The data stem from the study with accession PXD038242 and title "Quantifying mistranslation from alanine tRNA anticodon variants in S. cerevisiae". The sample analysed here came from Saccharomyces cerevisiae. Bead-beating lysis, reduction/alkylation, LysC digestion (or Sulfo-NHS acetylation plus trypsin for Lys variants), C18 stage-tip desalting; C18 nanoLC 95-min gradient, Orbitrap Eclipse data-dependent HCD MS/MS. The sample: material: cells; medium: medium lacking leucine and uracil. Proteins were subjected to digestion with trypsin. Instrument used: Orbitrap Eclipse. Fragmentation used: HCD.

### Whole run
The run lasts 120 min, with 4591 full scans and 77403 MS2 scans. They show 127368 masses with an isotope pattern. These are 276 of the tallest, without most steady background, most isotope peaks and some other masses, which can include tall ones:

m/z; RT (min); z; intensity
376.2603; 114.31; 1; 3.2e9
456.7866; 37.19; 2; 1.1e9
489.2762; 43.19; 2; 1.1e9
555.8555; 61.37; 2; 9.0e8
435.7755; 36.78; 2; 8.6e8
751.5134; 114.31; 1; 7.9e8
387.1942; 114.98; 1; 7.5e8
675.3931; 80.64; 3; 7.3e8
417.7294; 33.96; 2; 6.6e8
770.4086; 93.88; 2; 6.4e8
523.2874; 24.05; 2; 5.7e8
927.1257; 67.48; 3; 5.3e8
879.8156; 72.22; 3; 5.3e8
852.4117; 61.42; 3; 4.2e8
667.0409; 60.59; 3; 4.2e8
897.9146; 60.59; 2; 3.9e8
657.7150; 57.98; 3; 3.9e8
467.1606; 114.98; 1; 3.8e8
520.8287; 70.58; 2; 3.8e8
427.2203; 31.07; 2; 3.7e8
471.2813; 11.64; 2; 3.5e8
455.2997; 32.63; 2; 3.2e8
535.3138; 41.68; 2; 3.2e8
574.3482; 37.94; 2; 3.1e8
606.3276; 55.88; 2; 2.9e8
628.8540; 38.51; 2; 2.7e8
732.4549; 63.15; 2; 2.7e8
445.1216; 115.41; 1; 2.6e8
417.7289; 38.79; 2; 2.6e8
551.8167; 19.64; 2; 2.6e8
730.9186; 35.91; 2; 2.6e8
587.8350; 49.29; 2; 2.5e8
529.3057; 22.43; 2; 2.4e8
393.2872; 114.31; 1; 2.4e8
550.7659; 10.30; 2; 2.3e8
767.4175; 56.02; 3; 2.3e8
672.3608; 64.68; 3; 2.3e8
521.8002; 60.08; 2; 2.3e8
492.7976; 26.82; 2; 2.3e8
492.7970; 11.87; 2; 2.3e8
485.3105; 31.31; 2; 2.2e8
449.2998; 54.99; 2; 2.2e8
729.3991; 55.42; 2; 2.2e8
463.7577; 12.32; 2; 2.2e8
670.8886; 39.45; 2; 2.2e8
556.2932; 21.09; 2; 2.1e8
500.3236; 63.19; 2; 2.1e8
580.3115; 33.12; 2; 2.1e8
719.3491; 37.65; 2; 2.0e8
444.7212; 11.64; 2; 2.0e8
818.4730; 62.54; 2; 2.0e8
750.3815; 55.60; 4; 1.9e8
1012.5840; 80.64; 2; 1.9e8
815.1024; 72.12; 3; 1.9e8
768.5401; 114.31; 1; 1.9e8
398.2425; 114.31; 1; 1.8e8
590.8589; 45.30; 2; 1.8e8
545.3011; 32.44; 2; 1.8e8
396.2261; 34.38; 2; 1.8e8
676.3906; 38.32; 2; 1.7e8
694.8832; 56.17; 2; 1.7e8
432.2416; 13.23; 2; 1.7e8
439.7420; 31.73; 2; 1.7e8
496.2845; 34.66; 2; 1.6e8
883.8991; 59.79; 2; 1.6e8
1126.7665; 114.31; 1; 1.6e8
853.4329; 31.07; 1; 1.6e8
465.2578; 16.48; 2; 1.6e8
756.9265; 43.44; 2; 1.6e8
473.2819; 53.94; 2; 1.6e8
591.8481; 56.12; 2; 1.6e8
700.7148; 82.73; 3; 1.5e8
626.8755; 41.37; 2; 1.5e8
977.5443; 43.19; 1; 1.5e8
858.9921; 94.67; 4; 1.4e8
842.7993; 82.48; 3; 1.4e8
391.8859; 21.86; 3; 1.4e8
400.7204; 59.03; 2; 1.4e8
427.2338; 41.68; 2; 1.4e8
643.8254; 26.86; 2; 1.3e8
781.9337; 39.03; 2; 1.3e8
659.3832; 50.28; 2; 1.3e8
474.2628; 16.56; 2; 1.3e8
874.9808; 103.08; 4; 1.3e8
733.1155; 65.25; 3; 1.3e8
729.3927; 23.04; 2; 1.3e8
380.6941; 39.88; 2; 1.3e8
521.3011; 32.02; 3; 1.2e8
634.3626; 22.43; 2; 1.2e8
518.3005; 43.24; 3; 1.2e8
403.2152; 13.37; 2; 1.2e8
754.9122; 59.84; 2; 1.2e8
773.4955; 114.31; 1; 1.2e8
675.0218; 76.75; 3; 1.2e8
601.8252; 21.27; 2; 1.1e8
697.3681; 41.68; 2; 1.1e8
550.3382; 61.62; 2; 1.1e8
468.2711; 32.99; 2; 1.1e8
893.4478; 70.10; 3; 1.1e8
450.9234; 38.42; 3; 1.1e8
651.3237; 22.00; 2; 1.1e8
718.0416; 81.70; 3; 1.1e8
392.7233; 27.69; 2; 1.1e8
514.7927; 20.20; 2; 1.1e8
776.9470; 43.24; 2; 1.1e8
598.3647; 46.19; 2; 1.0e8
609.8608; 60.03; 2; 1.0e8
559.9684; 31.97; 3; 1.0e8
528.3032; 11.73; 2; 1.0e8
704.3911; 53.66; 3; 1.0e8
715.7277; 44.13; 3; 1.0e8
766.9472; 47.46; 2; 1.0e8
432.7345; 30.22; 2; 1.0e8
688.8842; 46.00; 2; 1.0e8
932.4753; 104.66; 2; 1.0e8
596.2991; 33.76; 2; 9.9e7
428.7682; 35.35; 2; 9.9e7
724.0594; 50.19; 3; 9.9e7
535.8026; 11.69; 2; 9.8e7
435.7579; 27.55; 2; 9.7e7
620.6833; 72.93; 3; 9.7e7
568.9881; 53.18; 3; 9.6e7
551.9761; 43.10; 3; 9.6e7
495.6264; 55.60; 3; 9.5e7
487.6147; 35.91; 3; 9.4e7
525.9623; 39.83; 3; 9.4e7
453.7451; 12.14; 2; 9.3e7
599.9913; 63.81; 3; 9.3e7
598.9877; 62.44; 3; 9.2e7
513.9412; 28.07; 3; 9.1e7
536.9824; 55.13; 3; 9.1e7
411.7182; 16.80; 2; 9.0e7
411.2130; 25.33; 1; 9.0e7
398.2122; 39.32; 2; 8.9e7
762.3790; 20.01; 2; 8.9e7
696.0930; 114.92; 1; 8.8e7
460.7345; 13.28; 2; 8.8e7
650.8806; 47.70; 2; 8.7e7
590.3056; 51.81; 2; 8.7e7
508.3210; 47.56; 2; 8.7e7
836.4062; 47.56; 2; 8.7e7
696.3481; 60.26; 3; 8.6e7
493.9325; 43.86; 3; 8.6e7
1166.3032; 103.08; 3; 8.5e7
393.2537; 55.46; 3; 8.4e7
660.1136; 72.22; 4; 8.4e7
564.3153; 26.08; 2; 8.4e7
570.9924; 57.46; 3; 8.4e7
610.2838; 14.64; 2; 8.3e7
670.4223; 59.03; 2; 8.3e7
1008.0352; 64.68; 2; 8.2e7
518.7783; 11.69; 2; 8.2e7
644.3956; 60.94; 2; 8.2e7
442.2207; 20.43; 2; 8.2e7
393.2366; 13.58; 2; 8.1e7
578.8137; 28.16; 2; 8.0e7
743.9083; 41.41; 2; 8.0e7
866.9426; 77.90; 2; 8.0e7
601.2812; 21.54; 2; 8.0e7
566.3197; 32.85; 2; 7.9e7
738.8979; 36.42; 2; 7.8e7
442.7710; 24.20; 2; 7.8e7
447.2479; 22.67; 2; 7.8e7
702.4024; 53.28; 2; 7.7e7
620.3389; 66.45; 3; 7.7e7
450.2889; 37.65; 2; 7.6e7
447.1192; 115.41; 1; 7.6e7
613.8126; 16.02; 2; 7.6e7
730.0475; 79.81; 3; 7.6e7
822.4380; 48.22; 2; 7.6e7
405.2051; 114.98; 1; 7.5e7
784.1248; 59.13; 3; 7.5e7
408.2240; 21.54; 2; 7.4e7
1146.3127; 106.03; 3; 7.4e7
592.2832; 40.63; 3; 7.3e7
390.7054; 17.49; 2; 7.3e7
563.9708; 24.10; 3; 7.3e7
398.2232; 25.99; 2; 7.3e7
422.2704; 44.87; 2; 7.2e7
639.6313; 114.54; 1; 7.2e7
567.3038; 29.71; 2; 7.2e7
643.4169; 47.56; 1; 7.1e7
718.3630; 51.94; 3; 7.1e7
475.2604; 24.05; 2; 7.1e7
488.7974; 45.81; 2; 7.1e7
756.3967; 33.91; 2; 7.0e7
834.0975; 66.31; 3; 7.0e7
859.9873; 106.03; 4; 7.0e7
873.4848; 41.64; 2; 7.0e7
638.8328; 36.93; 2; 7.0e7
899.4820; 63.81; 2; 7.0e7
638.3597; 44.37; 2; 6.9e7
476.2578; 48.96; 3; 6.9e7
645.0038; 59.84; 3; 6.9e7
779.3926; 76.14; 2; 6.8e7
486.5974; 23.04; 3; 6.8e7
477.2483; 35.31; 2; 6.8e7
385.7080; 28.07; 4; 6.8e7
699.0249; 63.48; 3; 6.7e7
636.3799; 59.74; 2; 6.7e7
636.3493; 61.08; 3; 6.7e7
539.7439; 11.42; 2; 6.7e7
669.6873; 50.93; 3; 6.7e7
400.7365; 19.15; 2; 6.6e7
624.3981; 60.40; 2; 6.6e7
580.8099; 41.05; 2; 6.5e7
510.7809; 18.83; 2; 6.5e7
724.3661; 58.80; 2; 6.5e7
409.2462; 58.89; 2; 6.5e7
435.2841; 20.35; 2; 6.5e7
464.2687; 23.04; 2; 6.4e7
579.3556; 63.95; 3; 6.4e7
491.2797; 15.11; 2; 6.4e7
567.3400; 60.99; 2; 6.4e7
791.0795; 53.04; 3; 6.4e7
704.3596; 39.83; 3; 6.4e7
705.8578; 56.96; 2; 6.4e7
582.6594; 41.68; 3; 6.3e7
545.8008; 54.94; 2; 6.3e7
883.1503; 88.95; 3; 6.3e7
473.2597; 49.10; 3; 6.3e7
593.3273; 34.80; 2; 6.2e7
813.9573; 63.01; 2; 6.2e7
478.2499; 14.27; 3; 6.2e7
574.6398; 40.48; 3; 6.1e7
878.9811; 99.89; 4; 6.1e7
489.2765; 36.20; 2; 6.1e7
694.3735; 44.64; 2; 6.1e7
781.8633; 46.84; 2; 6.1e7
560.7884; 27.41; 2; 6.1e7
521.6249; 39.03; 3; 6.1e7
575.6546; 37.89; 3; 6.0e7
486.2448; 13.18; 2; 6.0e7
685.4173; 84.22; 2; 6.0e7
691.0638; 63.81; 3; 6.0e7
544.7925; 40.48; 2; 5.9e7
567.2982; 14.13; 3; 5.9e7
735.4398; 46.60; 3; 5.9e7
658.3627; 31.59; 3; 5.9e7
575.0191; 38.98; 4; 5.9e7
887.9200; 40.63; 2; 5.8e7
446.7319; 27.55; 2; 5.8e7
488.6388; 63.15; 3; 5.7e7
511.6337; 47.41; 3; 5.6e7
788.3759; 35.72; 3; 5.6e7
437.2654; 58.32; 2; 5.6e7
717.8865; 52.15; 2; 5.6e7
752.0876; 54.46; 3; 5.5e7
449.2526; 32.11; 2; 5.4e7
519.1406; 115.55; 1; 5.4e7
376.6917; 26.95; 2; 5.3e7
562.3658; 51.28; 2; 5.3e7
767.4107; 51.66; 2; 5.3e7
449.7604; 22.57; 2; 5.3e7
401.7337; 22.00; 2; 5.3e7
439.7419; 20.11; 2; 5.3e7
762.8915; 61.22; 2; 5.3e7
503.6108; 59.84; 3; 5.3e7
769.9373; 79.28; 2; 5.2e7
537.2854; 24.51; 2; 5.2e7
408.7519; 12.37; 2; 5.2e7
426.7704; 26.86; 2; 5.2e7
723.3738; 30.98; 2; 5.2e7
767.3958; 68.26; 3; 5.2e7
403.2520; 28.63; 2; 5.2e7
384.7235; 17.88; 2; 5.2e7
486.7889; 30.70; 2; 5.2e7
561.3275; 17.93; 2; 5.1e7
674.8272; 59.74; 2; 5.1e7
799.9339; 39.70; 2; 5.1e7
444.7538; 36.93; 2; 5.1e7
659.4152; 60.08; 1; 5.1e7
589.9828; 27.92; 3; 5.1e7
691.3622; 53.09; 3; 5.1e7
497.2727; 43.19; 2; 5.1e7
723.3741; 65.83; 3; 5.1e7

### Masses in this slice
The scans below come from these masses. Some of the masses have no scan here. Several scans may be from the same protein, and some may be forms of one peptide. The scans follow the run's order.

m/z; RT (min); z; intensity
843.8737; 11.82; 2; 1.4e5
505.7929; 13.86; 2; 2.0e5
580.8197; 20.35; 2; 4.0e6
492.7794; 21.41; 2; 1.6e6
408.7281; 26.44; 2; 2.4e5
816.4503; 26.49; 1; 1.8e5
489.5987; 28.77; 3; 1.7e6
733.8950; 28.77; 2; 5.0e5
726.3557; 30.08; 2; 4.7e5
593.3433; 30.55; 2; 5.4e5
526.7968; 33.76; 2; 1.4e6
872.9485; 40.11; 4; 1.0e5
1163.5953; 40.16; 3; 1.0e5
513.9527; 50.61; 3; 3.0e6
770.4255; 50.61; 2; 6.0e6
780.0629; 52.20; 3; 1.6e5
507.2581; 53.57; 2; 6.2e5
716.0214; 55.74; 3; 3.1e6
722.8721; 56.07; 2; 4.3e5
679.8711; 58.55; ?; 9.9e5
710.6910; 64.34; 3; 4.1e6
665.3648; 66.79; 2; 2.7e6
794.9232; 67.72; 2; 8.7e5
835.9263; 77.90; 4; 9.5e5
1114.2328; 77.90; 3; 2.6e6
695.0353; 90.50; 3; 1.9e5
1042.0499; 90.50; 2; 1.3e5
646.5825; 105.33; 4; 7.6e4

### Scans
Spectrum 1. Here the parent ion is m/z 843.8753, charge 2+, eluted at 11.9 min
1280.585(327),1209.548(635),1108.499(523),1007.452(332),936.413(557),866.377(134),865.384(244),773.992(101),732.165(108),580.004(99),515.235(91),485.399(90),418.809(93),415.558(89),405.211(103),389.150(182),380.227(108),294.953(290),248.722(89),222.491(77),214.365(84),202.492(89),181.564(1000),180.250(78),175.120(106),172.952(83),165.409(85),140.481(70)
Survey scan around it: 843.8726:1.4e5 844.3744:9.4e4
Likeliest peptide: SSMTATTAANSNSNSSR [90%]
Fragment ions:
y1	175.120
b4-H2O	389.150
y8	865.384
b10	936.413
y10	1007.452
y11	1108.499
y12	1209.548
y13	1280.585

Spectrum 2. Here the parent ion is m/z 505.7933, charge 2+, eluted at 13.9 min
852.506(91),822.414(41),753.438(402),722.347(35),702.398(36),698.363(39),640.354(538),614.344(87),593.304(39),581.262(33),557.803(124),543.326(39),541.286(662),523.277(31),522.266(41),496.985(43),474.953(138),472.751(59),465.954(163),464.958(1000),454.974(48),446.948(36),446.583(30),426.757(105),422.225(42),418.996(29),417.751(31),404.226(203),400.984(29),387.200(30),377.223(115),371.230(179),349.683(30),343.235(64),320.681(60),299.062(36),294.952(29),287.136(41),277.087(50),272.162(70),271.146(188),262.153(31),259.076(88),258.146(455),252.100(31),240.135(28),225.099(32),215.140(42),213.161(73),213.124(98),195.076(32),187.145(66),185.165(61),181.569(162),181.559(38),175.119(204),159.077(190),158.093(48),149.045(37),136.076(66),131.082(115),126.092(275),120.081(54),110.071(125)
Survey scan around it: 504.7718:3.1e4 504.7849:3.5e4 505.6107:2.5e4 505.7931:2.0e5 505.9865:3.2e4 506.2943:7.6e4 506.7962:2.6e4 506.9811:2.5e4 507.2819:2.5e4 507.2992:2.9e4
Likeliest peptide: SAVLVHSAAR [99%]
Fragment ions:
immonium H	110.071
a2	131.082
y1-NH3	158.093
b2	159.077
y1	175.119
internal-VL-CO	185.165
internal-VL	213.161
internal-HS	225.099
b3-H2O	240.135
b3	258.146
y5++	271.146
y6++	320.681
a4	343.235
b4	371.230
y7++	377.223
y4-NH3	387.200
y4	404.226
y8-H2O++	417.751
y8++	426.757
y5-H2O	523.277
y5	541.286
y6	640.354
y7	753.438
y8	852.506

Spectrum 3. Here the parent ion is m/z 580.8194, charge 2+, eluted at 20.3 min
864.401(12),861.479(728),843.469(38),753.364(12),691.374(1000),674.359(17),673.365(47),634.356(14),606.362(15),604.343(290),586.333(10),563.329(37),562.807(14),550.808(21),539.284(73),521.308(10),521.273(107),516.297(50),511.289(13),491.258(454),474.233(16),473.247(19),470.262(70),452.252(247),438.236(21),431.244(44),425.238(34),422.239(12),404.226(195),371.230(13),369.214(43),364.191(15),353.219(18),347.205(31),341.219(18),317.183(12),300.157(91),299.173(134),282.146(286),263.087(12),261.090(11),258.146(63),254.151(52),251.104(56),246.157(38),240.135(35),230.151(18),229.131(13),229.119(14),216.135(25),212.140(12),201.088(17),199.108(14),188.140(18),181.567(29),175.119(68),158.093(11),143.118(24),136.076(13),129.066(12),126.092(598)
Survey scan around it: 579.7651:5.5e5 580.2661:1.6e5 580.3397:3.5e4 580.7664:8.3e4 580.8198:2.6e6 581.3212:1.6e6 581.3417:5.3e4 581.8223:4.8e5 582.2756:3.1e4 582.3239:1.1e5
Likeliest peptide: EK(+42.01)K(+42.01)SLSGTAR [90%]
Fragment ions:
immonium K(ac)-NH3	126.092
immonium K(ac)	143.118
y1-NH3	158.093
y1	175.119
y2-NH3	229.131
internal-K(+42.01)S-CO	230.151
internal-K(+42.01)S-H2O	240.135
y2	246.157
internal-K(+42.01)S	258.146
b2-H2O	282.146
b2	300.157
internal-K(+42.01)K(+42.01)	341.219
y3	347.205
internal-K(+42.01)SL-H2O	353.219
internal-K(+42.01)SL	371.230
y4	404.226
y8-H2O++	422.239
y8++	431.244
b3-H2O	452.252
b3	470.262
y5-H2O	473.247
y5-NH3	474.233
y5	491.258
y9++	516.297
b4-H2O	539.284
y6-H2O	586.333
y6	604.343
y7-H2O	673.365
y7	691.374
y8-H2O	843.469
y8	861.479

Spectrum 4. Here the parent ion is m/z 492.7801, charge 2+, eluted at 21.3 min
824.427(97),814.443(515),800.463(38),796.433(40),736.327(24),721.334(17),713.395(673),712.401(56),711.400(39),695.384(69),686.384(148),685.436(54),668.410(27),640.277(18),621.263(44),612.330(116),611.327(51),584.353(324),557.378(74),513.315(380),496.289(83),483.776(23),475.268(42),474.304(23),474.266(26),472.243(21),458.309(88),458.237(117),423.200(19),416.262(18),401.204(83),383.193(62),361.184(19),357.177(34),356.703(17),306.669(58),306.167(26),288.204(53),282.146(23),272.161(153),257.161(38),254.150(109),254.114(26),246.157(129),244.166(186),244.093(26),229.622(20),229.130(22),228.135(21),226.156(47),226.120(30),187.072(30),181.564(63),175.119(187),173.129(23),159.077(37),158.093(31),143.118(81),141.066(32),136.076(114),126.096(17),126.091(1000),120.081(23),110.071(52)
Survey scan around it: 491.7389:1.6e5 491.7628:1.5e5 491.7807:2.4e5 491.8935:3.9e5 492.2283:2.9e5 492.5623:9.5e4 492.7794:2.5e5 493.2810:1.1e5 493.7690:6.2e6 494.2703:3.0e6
Likeliest peptide: K(+42.01)TEAPQLR [99%]
Fragment ions:
immonium K(ac)-NH3	126.091
a1	143.118
y1-NH3	158.093
y1	175.119
internal-PQ	226.120
a2	244.166
b2-H2O	254.150
y4++	257.161
b2	272.161
y2	288.204
b3-H2O	383.193
b3	401.204
y3	416.262
b4	472.243
p-H2O++	483.776
y4-NH3	496.289
y4	513.315
y5	584.353
y6-H2O	695.384
y6	713.395
y7-H2O	796.433
y7	814.443

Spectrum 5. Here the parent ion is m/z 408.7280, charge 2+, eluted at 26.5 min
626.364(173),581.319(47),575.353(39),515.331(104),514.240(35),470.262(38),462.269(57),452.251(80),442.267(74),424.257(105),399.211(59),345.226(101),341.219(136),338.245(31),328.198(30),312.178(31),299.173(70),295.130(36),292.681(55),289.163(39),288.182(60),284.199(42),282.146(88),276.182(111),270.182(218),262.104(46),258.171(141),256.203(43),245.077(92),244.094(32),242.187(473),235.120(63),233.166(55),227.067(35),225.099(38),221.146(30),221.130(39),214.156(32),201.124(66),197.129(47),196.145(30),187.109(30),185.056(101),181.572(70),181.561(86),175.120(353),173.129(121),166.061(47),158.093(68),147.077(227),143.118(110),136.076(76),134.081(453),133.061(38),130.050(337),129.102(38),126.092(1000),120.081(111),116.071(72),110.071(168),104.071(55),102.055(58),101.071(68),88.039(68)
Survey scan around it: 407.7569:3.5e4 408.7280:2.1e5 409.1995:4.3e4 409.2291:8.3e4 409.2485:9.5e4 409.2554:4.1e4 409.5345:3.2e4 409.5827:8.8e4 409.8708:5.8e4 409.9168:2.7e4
Likeliest peptide: K(+42.01)VATLDQ [99%]
Fragment ions:
immonium D	88.039
immonium Q	101.071
immonium K(ac)-NH3	126.092
y1-NH3	130.050
a1	143.118
y1	147.077
a2	242.187
y2-H2O	244.094
y2-NH3	245.077
y2	262.104
b2	270.182
b3	341.219
b4-H2O	424.257
b4	442.267

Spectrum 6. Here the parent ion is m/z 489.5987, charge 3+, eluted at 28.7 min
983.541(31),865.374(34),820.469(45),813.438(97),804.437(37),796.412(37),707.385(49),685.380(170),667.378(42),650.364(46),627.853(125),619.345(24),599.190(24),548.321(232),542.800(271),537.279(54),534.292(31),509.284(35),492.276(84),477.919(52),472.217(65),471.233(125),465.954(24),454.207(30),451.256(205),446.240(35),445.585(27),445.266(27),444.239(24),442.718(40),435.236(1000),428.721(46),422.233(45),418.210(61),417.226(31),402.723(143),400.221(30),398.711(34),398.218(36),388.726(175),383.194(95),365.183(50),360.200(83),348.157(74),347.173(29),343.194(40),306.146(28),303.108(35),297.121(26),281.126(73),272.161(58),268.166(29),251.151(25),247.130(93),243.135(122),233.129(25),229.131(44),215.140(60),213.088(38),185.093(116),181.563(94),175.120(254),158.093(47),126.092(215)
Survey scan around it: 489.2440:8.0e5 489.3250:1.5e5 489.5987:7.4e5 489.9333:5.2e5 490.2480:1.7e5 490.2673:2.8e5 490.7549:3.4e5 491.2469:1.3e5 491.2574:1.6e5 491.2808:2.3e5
Likeliest peptide: DPK(+42.01)TK(+42.01)QHIPYR [90%]
Fragment ions:
immonium K(ac)-NH3	126.092
y1-NH3	158.093
y1	175.120
a2	185.093
b2	213.088
internal-HI	251.151
internal-PK(+42.01)	268.166
internal-K(+42.01)T	272.161
y5++	343.194
b3-H2O	365.183
b3	383.194
y6-NH3++	398.711
internal-TK(+42.01)Q	400.221
y3-H2O	417.226
y3-NH3	418.210
y3	435.236
y10+++	451.256
y7++	492.276
y8-NH3++	534.292
internal-TK(+42.01)QH	537.279
y8++	542.800
y4	548.321
y9-NH3++	619.345
y9++	627.853
y10-H2O++	667.378
y5	685.380
y6-NH3	796.412
internal-PK(+42.01)TK(+42.01)QH	804.437
y6	813.438
y7	983.541

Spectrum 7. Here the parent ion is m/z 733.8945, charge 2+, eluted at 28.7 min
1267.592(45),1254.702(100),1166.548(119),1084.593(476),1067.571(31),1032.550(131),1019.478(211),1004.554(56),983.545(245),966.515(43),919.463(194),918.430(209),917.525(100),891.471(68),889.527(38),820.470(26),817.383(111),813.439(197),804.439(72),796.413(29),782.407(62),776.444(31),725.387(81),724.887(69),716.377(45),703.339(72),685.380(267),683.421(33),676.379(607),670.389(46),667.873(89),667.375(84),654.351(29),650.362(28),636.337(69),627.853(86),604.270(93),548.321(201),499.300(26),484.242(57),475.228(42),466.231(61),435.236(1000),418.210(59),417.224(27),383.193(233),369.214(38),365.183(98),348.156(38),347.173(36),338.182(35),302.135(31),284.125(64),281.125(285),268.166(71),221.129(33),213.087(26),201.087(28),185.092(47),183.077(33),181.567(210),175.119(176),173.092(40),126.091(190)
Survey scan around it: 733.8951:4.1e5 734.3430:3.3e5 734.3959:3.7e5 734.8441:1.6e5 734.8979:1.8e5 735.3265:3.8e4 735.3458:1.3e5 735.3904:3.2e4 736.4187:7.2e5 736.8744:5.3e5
The same neutral mass as scan 6, at another charge and at about the same time. Shared peaks include scan 6's b3, y1, y3, y4, y5, y6, y7 and y9++.
Likeliest peptide: DPK(+42.01)TK(+42.01)QHIPYR [90%]
Fragment ions:
immonium K(ac)-NH3	126.091
y1	175.119
a2	185.092
b2	213.087
internal-PK(+42.01)	268.166
y2	338.182
b3-H2O	365.183
internal-PK(+42.01)T	369.214
b3	383.193
y3-H2O	417.224
y3-NH3	418.210
y3	435.236
b4-H2O	466.231
b4	484.242
y4	548.321
y9++	627.853
b5-H2O	636.337
b5	654.351
y10-H2O++	667.375
y10-NH3++	667.873
y10++	676.379
y5	685.380
p-H2O++	724.887
p-NH3++	725.387
b6	782.407
y6-NH3	796.413
internal-PK(+42.01)TK(+42.01)QH	804.439
y6	813.439
a7	891.471
b7	919.463
y7-NH3	966.515
y7	983.545
a8	1004.554
b8	1032.550
y8-NH3	1067.571
y8	1084.593
y9	1254.702

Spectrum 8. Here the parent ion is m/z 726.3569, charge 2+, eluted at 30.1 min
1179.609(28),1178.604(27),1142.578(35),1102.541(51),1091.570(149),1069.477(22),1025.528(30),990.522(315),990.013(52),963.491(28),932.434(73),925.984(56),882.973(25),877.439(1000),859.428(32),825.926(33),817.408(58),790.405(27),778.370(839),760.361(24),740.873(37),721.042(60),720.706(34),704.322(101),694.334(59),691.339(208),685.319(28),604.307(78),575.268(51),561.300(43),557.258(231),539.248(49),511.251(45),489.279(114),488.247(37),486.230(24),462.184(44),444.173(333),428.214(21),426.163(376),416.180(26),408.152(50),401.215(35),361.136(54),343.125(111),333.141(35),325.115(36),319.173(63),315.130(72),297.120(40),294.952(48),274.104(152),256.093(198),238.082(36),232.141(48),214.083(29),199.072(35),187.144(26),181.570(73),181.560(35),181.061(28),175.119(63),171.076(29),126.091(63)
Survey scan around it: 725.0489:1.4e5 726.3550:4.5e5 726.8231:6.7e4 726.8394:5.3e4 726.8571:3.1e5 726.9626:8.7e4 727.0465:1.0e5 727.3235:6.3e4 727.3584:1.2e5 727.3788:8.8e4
Likeliest peptide: (+42.01)-SSGSTIVSSDK(+42.01)SGR [99%]
Fragment ions:
immonium K(ac)-NH3	126.091
y1	175.119
b2-H2O	199.072
y2	232.141
b3-H2O	256.093
b3	274.104
y3	319.173
a4	333.141
b4-H2O	343.125
b4	361.136
b5-H2O	444.173
b5	462.184
y4	489.279
b6-H2O	557.258
b6	575.268
y5	604.307
y6	691.339
y7-H2O	760.361
y7	778.370
y8-H2O	859.428
y8	877.439
y9	990.522
y10	1091.570
y11	1178.604
y11 13C	1179.609

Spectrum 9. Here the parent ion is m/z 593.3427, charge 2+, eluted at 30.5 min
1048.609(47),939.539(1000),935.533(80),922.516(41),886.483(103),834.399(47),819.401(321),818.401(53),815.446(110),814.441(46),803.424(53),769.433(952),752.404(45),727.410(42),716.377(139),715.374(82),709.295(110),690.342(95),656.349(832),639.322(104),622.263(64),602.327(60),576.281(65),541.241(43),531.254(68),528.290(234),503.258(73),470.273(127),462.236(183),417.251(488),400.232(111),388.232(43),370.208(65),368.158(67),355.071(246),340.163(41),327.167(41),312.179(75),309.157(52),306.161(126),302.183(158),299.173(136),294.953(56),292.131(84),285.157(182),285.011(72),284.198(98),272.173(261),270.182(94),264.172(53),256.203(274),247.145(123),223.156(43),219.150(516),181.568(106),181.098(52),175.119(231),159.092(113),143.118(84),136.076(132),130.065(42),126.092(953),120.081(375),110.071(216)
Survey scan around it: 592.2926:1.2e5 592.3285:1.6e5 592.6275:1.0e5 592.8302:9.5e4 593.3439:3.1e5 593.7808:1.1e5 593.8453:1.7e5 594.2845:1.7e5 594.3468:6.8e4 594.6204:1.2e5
Likeliest peptide: FVK(+42.01)IQQQPR [99%]
Fragment ions:
immonium F	120.081
immonium K(ac)-NH3	126.092
immonium K(ac)	143.118
y1	175.119
a2	219.150
b2	247.145
internal-K(+42.01)I-CO	256.203
internal-VK(+42.01)	270.182
y2	272.173
internal-K(+42.01)I	284.198
internal-IQQ	370.208
y3	400.232
b3	417.251
y7++	470.273
y4	528.290
y5-NH3	639.322
y5	656.349
y6-NH3	752.404
y6	769.433
y7-NH3	922.516
y7	939.539

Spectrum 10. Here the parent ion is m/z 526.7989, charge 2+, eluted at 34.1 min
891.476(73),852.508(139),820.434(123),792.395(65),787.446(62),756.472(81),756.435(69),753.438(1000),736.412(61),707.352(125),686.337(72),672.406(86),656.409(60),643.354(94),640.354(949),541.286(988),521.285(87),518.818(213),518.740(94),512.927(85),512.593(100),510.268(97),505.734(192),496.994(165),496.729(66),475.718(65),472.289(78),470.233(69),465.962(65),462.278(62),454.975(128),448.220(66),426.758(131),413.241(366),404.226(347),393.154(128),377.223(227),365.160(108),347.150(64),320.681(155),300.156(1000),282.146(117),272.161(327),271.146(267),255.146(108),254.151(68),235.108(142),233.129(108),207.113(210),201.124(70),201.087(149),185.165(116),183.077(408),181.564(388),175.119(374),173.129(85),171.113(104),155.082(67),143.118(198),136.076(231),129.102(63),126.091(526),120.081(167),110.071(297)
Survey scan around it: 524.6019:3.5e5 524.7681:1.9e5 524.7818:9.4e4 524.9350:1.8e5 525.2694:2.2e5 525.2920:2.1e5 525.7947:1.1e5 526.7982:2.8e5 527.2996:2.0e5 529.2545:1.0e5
Against scan 2, this peptide measures about 42.01 Da heavier. The peaks in common include that scan's y5, y5++, y6, y6++, y7, y7++, y8 and y8++. Moved by the same mass: scan 2's b2 to 201.087, b3 to 300.156, b4 to 413.241.
Likeliest peptide: (+42.01)-SAVLVHSAAR [90%]
Fragment ions:
immonium H	110.071
internal-AV-CO	143.118
internal-AV	171.113
y1	175.119
b2-H2O	183.077
b2	201.087
y5++	271.146
a3	272.161
b3-H2O	282.146
b3	300.156
y6++	320.681
y7++	377.223
y4	404.226
b4	413.241
y8++	426.758
y9++	462.278
y5	541.286
y6	640.354
y7	753.438
y8	852.508

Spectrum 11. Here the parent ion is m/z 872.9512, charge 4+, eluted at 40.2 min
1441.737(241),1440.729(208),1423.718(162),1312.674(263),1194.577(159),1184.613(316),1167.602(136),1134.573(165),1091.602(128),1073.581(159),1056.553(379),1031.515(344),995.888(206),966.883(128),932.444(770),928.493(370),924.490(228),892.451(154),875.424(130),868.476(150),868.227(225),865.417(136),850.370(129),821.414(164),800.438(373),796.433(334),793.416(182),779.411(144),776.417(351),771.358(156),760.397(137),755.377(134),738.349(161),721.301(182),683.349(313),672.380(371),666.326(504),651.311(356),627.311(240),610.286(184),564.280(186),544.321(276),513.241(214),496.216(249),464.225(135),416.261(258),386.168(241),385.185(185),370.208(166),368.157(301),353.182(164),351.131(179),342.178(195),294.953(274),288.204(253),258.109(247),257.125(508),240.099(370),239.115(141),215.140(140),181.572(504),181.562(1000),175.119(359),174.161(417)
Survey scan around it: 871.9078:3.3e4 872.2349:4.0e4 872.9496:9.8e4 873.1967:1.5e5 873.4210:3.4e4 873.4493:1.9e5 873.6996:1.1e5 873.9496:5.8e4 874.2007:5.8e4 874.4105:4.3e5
Likeliest peptide: QQQQK(+42.01)LQEQQLQEQQLQQQQQQQQQLR [99%]
Fragment ions:
y1	175.119
b2-H2O	239.115
b2-NH3	240.099
b2	257.125
internal-QE	258.109
y2	288.204
b5++	342.178
b3-NH3	368.157
internal-QQL	370.208
b3	385.185
internal-QEQ	386.168
y3	416.261
b4-NH3	496.216
b4	513.241
y4	544.321
b5-NH3	666.326
y5	672.380
b5	683.349
b6-NH3	779.411
b6	796.433
y6	800.438
b7	924.490
y7	928.493
y8	1056.553
y9	1184.613
y10	1312.674
y11-NH3	1423.718
y11	1440.729
y11 13C	1441.737

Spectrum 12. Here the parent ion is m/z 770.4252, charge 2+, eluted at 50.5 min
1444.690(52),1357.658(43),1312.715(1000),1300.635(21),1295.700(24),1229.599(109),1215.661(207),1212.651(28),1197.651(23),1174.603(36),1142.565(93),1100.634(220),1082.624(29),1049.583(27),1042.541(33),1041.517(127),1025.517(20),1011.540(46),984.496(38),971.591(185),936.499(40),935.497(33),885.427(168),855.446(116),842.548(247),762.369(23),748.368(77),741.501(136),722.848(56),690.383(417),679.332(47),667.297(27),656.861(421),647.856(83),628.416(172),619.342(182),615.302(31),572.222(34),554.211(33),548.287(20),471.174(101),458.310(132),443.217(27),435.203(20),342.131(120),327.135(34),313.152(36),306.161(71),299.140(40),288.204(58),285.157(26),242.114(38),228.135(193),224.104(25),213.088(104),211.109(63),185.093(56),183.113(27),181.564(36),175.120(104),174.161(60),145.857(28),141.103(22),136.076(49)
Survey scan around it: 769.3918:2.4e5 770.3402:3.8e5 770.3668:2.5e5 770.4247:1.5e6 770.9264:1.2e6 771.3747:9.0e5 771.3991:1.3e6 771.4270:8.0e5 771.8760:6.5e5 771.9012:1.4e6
Likeliest peptide: GK(+42.01)PDEETLK(+42.01)K(+42.01)LR [90%]
Fragment ions:
y1	175.120
internal-PD-CO	185.093
b2-NH3	211.109
internal-PD	213.088
b2	228.135
y2	288.204
internal-PDE	342.131
y3	458.310
internal-PDEE	471.174
internal-PDEET	572.222
y4	628.416
y10-H2O++	647.856
y10++	656.861
y5	741.501
y6	842.548
y7	971.591
y8-H2O	1082.624
y8	1100.634
y9-H2O	1197.651
y9	1215.661
y10-NH3	1295.700
y10	1312.715

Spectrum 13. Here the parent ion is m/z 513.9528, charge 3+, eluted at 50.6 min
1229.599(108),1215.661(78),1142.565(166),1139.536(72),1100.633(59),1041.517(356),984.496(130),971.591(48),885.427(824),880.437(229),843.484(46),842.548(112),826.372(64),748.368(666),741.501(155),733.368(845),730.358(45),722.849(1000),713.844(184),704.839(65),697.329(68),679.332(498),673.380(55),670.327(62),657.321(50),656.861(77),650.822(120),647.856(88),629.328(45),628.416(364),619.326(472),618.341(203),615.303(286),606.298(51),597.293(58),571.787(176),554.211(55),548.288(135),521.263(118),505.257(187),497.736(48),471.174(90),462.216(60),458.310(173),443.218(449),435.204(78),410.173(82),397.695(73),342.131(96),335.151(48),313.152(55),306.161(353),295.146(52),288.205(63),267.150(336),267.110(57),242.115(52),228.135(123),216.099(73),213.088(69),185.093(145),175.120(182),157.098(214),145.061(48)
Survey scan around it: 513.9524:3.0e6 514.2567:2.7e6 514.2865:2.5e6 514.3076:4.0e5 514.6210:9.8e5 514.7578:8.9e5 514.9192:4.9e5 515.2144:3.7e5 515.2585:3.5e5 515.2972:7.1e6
Likeliest peptide: GK(+42.01)PDEETLK(+42.01)K(+42.01)LR [40%] or something unlisted [60%]
Fragment ions:
y1	175.120
b2	228.135
y2	288.205
y3	458.310
y4	628.416
y10-H2O++	647.856
y10++	656.861
y5	741.501
y6	842.548
y7	971.591
y8	1100.633
y9	1215.661

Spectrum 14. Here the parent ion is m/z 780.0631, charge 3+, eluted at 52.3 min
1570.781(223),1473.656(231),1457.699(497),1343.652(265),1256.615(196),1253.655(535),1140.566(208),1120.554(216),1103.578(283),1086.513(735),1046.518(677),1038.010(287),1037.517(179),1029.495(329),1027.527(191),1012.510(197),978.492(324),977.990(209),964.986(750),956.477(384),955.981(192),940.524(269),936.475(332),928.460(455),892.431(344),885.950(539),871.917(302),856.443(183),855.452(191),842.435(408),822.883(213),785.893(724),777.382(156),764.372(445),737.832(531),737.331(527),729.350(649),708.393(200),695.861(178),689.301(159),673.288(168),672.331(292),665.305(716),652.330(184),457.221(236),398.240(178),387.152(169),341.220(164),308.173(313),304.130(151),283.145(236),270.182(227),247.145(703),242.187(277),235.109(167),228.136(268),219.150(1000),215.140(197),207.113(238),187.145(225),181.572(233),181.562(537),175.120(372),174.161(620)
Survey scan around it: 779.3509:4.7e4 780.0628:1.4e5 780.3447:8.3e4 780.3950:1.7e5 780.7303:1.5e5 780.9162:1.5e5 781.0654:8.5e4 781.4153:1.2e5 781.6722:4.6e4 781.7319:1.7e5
Likeliest peptide: VFYGTSIINSK(+42.01)GHQVGSC(+57.02)VSR [99%]
Fragment ions:
y1	175.120
a2	219.150
internal-IN	228.136
b2	247.145
internal-IIN	341.220
y6	665.305
y12++	672.331
y13++	729.350
y7	764.372
y14-NH3++	777.382
y14++	785.893
y15++	842.435
y16++	885.950
y8	892.431
y17++	936.475
y18-H2O++	955.981
y18-NH3++	956.477
y18++	964.986
b9-NH3	978.492
y9	1029.495
y19-H2O++	1037.517
y19-NH3++	1038.010
y19++	1046.518
y10	1086.513
y11	1256.615
y12	1343.652
y13	1457.699
y14	1570.781

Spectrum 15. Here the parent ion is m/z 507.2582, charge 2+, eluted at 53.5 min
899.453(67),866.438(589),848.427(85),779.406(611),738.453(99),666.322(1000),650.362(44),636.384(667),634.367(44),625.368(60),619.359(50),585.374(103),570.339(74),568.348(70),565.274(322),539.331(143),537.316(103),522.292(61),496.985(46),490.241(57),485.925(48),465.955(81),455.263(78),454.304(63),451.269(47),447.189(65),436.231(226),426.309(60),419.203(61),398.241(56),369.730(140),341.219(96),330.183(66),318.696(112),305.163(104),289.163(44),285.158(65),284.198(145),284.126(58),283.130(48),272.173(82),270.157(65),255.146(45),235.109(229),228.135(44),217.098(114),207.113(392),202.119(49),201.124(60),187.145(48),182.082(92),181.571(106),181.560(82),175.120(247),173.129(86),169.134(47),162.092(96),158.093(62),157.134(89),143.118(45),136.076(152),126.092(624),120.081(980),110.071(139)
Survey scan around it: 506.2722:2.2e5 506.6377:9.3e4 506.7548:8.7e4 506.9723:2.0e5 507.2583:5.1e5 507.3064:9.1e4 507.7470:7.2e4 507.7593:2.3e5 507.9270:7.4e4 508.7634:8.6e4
Likeliest peptide: FSLTEFNR [99%]
Fragment ions:
immonium F	120.081
y1-NH3	158.093
internal-SL-CO	173.129
y1	175.120
internal-SL	201.124
a2	207.113
b2-H2O	217.098
b2	235.109
y2	289.163
b3-H2O	330.183
y3-NH3	419.203
y3	436.231
y4	565.274
y5	666.322
y6	779.406
y7-H2O	848.427
y7	866.438

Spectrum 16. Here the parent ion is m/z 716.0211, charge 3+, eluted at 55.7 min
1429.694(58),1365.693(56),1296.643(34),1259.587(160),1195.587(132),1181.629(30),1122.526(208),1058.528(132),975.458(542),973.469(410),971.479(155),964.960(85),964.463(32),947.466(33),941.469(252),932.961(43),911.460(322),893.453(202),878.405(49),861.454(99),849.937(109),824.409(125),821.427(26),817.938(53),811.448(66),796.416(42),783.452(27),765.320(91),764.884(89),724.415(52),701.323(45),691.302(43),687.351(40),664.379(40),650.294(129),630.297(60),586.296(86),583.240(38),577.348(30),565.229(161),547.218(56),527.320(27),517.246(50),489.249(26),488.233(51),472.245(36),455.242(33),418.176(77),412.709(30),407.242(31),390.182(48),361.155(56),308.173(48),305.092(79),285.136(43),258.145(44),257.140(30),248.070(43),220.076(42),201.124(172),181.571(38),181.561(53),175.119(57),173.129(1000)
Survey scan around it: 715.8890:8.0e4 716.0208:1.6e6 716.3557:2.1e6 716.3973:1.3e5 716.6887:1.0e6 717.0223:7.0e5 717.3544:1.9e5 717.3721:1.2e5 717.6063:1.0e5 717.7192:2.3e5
Likeliest peptide: TVC(+57.02)SGLVK(+42.01)HFPLDAM(+15.99)QER [99%]
Fragment ions:
a2	173.129
y1	175.119
b2	201.124
internal-C(+57.02)S-CO	220.076
internal-C(+57.02)S	248.070
internal-HF-CO	257.140
internal-SGL	258.145
internal-HF	285.136
internal-C(+57.02)SG	305.092
internal-K(+42.01)H	308.173
b3	361.155
internal-VK(+42.01)H	407.242
internal-C(+57.02)SGL	418.176
internal-K(+42.01)HF	455.242
y8++	488.233
b10++	586.296
y10++	630.297
y5	650.294
y6-CH4SO	701.323
y12++	764.884
y6	765.320
y14-CH4SO++	817.938
y13++	821.427
y14++	849.937
y15-CH4SO++	861.454
y7	878.405
y15++	893.453
y8-CH4SO	911.460
y16-CH4SO++	941.469
y16-H2O++	964.463
y16-NH3++	964.960
y16++	973.469
y8	975.458
y9-CH4SO	1058.528
y9	1122.526
y10-CH4SO	1195.587
y10	1259.587
y11-CH4SO	1365.693
y11	1429.694

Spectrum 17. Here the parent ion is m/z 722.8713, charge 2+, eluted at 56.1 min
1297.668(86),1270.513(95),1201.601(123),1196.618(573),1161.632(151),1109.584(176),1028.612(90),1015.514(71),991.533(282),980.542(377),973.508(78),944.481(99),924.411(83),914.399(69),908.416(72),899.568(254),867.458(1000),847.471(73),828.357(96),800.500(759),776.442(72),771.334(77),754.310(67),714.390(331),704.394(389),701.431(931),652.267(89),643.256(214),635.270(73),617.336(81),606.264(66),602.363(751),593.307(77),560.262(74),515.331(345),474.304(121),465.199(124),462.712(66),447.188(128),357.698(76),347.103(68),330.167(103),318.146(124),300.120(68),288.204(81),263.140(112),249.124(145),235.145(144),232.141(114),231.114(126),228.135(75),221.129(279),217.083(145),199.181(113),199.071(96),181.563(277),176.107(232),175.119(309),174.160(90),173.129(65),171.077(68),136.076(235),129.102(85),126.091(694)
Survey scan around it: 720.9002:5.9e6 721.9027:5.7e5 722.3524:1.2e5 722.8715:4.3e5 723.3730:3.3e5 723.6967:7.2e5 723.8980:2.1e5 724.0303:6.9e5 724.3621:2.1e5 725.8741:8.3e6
Likeliest peptide: FTSEIYTESVLR [99%]
Fragment ions:
immonium Y	136.076
y1	175.119
a2	221.129
b2-H2O	231.114
b2	249.124
y2	288.204
b3-H2O	318.146
internal-SEI	330.167
b4-H2O	447.188
b4	465.199
y4	474.304
y6	704.394
y7	867.458
y8	980.542
y9	1109.584
y10	1196.618
y11	1297.668

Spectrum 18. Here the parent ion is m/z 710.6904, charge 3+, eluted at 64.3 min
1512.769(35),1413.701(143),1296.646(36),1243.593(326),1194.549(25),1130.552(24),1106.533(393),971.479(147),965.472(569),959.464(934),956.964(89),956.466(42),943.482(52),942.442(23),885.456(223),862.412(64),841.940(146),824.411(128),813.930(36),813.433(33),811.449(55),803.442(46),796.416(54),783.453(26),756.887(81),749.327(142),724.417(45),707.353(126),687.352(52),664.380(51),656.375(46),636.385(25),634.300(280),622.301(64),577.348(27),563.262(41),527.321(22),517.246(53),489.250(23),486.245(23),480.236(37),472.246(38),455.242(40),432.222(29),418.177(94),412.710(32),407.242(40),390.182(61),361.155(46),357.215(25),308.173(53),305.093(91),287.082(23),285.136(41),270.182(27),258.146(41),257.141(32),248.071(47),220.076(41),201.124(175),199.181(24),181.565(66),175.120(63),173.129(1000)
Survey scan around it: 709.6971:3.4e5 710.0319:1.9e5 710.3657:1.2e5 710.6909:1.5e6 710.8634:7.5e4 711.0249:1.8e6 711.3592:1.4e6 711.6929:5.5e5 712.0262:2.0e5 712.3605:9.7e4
Compared with scan 16, the neutral mass is about 15.99 Da lighter. The peaks in common include scan 16's b2, b3 and y1. Shifted by that mass, divided by the ion's charge: that scan's y5 to 634.300, y6 to 749.327, y7 to 862.412, y8 to 959.464, y8++ to 480.236.
Likeliest peptide: TVC(+57.02)SGLVK(+42.01)HFPLDAMQER [99%]
Fragment ions:
a2	173.129
y1	175.120
b2	201.124
internal-C(+57.02)S-CO	220.076
internal-C(+57.02)S	248.071
internal-HF-CO	257.141
internal-SGL	258.146
internal-VK(+42.01)	270.182
internal-HF	285.136
internal-C(+57.02)SG-H2O	287.082
internal-C(+57.02)SG	305.093
internal-K(+42.01)H	308.173
internal-SGLV	357.215
b3	361.155
internal-VK(+42.01)H	407.242
internal-C(+57.02)SGL	418.177
y3	432.222
internal-K(+42.01)HF	455.242
y8++	480.236
y4	563.262
y10++	622.301
y5	634.300
y11++	707.353
y6	749.327
y12++	756.887
y13++	813.433
y13++ 13C	813.930
y14++	841.940
y7	862.412
y15++	885.456
y8-NH3	942.442
y16-H2O++	956.466
y16-NH3++	956.964
y8	959.464
y16++	965.472
y9	1106.533
y10	1243.593
y11	1413.701
y12	1512.769

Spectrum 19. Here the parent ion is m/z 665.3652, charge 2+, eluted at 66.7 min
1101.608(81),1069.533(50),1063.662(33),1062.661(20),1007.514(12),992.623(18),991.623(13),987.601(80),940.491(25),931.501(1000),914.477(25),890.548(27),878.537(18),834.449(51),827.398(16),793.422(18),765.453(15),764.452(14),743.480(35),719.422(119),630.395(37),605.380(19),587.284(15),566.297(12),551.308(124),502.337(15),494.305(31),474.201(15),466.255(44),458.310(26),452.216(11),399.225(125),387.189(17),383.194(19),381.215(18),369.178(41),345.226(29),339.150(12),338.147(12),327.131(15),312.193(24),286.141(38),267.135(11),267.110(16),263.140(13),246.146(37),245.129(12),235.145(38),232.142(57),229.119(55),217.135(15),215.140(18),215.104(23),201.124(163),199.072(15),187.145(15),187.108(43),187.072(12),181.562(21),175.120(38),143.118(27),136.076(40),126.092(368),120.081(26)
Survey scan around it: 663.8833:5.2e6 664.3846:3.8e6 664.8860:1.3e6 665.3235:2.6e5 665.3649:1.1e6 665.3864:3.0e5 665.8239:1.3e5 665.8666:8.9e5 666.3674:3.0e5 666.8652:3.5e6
Likeliest peptide: DIK(+42.01)PDNFLIGR [99%]
Fragment ions:
immonium F	120.081
immonium K(ac)-NH3	126.092
immonium K(ac)	143.118
y1	175.120
a2	201.124
b2	229.119
y2	232.142
internal-PDN	327.131
y3	345.226
b3-H2O	381.215
internal-K(+42.01)PD	383.194
b3	399.225
y4	458.310
y8++	466.255
internal-PDNF	474.201
y9++	551.308
internal-PDNFL	587.284
y5	605.380
y6	719.422
y7	834.449
y8-NH3	914.477
y8	931.501
y9	1101.608

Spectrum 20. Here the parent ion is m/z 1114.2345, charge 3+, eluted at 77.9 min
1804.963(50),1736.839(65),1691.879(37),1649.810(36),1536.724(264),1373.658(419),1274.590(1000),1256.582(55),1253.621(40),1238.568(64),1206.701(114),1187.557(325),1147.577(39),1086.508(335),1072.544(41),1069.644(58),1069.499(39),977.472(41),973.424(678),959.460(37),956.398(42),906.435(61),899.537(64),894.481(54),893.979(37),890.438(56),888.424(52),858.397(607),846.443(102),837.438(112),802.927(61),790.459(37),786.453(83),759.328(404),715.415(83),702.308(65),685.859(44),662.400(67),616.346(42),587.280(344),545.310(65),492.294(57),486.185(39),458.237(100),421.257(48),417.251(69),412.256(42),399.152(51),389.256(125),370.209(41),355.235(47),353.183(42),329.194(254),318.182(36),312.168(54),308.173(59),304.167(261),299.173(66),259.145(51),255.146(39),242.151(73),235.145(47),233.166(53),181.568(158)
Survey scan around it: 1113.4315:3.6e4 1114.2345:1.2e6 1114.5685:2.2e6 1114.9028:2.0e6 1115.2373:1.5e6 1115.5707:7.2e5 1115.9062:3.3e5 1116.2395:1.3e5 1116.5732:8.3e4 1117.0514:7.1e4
Likeliest peptide: VGFIQK(+42.01)AIK(+42.01)HPDADSLYVSTIDVGDEEGPR [90%]
Fragment ions:
internal-IQ	242.151
y2-NH3	255.146
internal-QK(+42.01)	299.173
b3	304.167
internal-K(+42.01)H	308.173
y3-NH3	312.168
internal-GFI	318.182
y3	329.194
internal-K(+42.01)AI	355.235
internal-QK(+42.01)A	370.209
a4	389.256
internal-PDAD	399.152
internal-IQK(+42.01)	412.256
b4	417.251
internal-IK(+42.01)H	421.257
y4	458.237
internal-PDADS	486.185
internal-AIK(+42.01)H	492.294
b5	545.310
y5	587.280
y6	702.308
b6	715.415
y7	759.328
b7	786.453
b14++	802.927
b15-H2O++	837.438
b15++	846.443
y8	858.397
b16-H2O++	893.979
b16-H2O++ 13C	894.481
b8	899.537
y9-NH3	956.398
y9	973.424
b9	1069.644
y10	1086.508
y11	1187.557
b10	1206.701
y12-H2O	1256.582
y12	1274.590
y13	1373.658
y14	1536.724
y15	1649.810
b15	1691.879
y16	1736.839
b16	1804.963

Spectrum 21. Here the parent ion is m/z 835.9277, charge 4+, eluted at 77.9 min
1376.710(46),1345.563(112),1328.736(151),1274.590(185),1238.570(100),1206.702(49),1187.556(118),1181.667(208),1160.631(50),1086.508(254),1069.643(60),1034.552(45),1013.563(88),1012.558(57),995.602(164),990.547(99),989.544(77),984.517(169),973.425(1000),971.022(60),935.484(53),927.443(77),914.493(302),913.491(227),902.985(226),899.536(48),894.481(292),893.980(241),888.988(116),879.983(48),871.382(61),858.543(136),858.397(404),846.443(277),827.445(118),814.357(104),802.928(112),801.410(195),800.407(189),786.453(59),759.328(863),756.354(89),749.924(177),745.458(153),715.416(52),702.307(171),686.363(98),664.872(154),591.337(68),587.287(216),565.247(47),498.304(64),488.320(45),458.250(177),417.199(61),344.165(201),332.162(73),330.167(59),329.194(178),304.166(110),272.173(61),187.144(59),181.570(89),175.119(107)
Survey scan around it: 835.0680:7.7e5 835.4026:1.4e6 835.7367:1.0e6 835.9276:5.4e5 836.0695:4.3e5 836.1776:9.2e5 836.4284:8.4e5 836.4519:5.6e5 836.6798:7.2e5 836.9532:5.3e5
Likeliest peptide: VGFIQK(+42.01)AIK(+42.01)HPDADSLYVSTIDVGDEEGPR [50%] or something unlisted [50%]
Fragment ions:
y1	175.119
y2	272.173
b3	304.166
y3	329.194
internal-TID	330.167
internal-STID	417.199
y6	702.307
b6	715.416
y7	759.328
b7	786.453
b14++	802.928
b15++	846.443
y8	858.397
b16-H2O++	893.980
b16-H2O++ 13C	894.481
b8	899.536
b16++	902.985
y9	973.425
b17++	984.517
b9	1069.643
y10	1086.508
y11	1187.556
b10	1206.702
y12	1274.590

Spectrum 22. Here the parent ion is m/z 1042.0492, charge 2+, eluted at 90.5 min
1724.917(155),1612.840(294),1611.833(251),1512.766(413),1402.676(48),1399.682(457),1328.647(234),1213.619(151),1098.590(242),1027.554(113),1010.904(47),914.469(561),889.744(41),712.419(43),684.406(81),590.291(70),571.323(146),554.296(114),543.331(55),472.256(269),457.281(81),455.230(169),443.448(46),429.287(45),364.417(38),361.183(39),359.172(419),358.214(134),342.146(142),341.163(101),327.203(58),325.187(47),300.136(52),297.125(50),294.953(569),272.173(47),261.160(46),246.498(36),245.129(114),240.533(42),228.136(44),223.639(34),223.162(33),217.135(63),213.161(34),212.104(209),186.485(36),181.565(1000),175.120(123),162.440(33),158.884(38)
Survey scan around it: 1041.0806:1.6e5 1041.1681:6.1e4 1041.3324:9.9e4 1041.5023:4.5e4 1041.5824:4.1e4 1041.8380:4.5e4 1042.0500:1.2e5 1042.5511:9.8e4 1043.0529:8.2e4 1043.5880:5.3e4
Likeliest peptide: NPFLVLADDALPNITQADR [99%]
Fragment ions:
y1	175.120
b2	212.104
internal-LV	213.161
internal-PF-CO	217.135
internal-NI	228.136
internal-PF	245.129
internal-FL	261.160
internal-LPN	325.187
b3-H2O	341.163
b3-NH3	342.146
internal-PFL	358.214
b3	359.172
y3	361.183
b4-NH3	455.230
internal-PFLV	457.281
b4	472.256
a5	543.331
b5-NH3	554.296
b5	571.323
y5	590.291
b6	684.406
y8	914.469
y9	1027.554
y10	1098.590
y11	1213.619
y12	1328.647
y13	1399.682
y14	1512.766
y15	1611.833
y15 13C	1612.840
y16	1724.917

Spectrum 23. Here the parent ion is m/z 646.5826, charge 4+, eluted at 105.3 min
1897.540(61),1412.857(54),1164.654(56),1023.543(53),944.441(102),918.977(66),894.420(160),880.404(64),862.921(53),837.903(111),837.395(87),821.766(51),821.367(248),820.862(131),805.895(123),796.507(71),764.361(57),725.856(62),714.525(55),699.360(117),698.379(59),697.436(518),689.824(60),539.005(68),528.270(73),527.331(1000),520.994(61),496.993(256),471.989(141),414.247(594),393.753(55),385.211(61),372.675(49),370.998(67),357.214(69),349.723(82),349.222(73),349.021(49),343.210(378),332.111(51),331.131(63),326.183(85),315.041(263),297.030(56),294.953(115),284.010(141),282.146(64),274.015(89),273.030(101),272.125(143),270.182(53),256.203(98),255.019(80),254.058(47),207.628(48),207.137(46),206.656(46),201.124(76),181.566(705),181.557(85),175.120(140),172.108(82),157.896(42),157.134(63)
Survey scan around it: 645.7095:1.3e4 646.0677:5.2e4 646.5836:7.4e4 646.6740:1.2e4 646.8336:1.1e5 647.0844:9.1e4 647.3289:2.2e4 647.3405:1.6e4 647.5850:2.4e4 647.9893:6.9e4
Likeliest peptide: not identified

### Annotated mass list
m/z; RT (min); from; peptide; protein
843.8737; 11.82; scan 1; SSMTATTAANSNSNSSR; YCK1
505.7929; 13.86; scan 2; SAVLVHSAAR; YAT2
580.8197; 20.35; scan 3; EK(+42.01)K(+42.01)SLSGTAR; YCK1 (or a close relative)
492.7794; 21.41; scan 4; K(+42.01)TEAPQLR; YCK1
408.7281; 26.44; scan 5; K(+42.01)VATLDQ; YAT2
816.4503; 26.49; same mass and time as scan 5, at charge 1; K(+42.01)VATLDQ; YAT2
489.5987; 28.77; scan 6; DPK(+42.01)TK(+42.01)QHIPYR; YCK1 (or a close relative)
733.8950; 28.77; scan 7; DPK(+42.01)TK(+42.01)QHIPYR; YCK1 (or a close relative)
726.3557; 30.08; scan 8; (+42.01)-SSGSTIVSSDK(+42.01)SGR; YAT2
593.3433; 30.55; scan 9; FVK(+42.01)IQQQPR; TAF2
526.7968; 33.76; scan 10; (+42.01)-SAVLVHSAAR; YAT2
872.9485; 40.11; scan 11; QQQQK(+42.01)LQEQQLQEQQLQQQQQQQQQLR; YCK1
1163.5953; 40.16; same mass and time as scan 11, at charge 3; QQQQK(+42.01)LQEQQLQEQQLQQQQQQQQQLR; YCK1
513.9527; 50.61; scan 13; GK(+42.01)PDEETLK(+42.01)K(+42.01)LR (only a guess); ARC1, if the peptide is right
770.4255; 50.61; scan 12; GK(+42.01)PDEETLK(+42.01)K(+42.01)LR; ARC1
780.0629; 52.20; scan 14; VFYGTSIINSK(+42.01)GHQVGSC(+57.02)VSR; YAT2
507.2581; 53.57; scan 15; FSLTEFNR; TAF2
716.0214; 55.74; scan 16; TVC(+57.02)SGLVK(+42.01)HFPLDAM(+15.99)QER; ARC1
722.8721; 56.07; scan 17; FTSEIYTESVLR; YAT2
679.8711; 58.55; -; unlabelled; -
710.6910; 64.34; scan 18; TVC(+57.02)SGLVK(+42.01)HFPLDAMQER; ARC1
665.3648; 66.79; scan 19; DIK(+42.01)PDNFLIGR; YCK1 (or a close relative)
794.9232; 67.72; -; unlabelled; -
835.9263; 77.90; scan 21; VGFIQK(+42.01)AIK(+42.01)HPDADSLYVSTIDVGDEEGPR (only a guess); ARC1, if the peptide is right
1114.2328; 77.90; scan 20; VGFIQK(+42.01)AIK(+42.01)HPDADSLYVSTIDVGDEEGPR; ARC1
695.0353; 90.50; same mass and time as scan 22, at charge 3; NPFLVLADDALPNITQADR; YAT2
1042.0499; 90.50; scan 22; NPFLVLADDALPNITQADR; YAT2
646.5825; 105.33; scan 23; unlabelled; -

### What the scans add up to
- Scans 1, 3, 4, 6, 7, 11 and 19: 6 peptides of Casein kinase I homolog 1 (YCK1, P23291). These scans cover residues 43-59, 103-110, 188-198, 220-240 and 452-478 of its 538 residues. 3 of the peptides could also come from a close relative.
- Scans 2, 5, 8, 10, 14, 17 and 22: 6 peptides of Carnitine O-acetyltransferase YAT2 (YAT2, P40017). These scans cover residues 2-15, 119-147, 378-398, 430-441 and 917-923 of its 923 residues.
- Scans 9 and 15: 2 peptides of Transcription initiation factor TFIID subunit 2 (TAF2, P23255). These scans cover residues 819-826 and 1363-1371 of its 1407 residues.
- Scans 12, 16, 18 and 20: 3 peptides of tRNA-aminoacylation cofactor ARC1 (ARC1, P46672). These scans cover residues 164-175 and 213-260 of its 376 residues. Scans 13 and 21 may belong here too.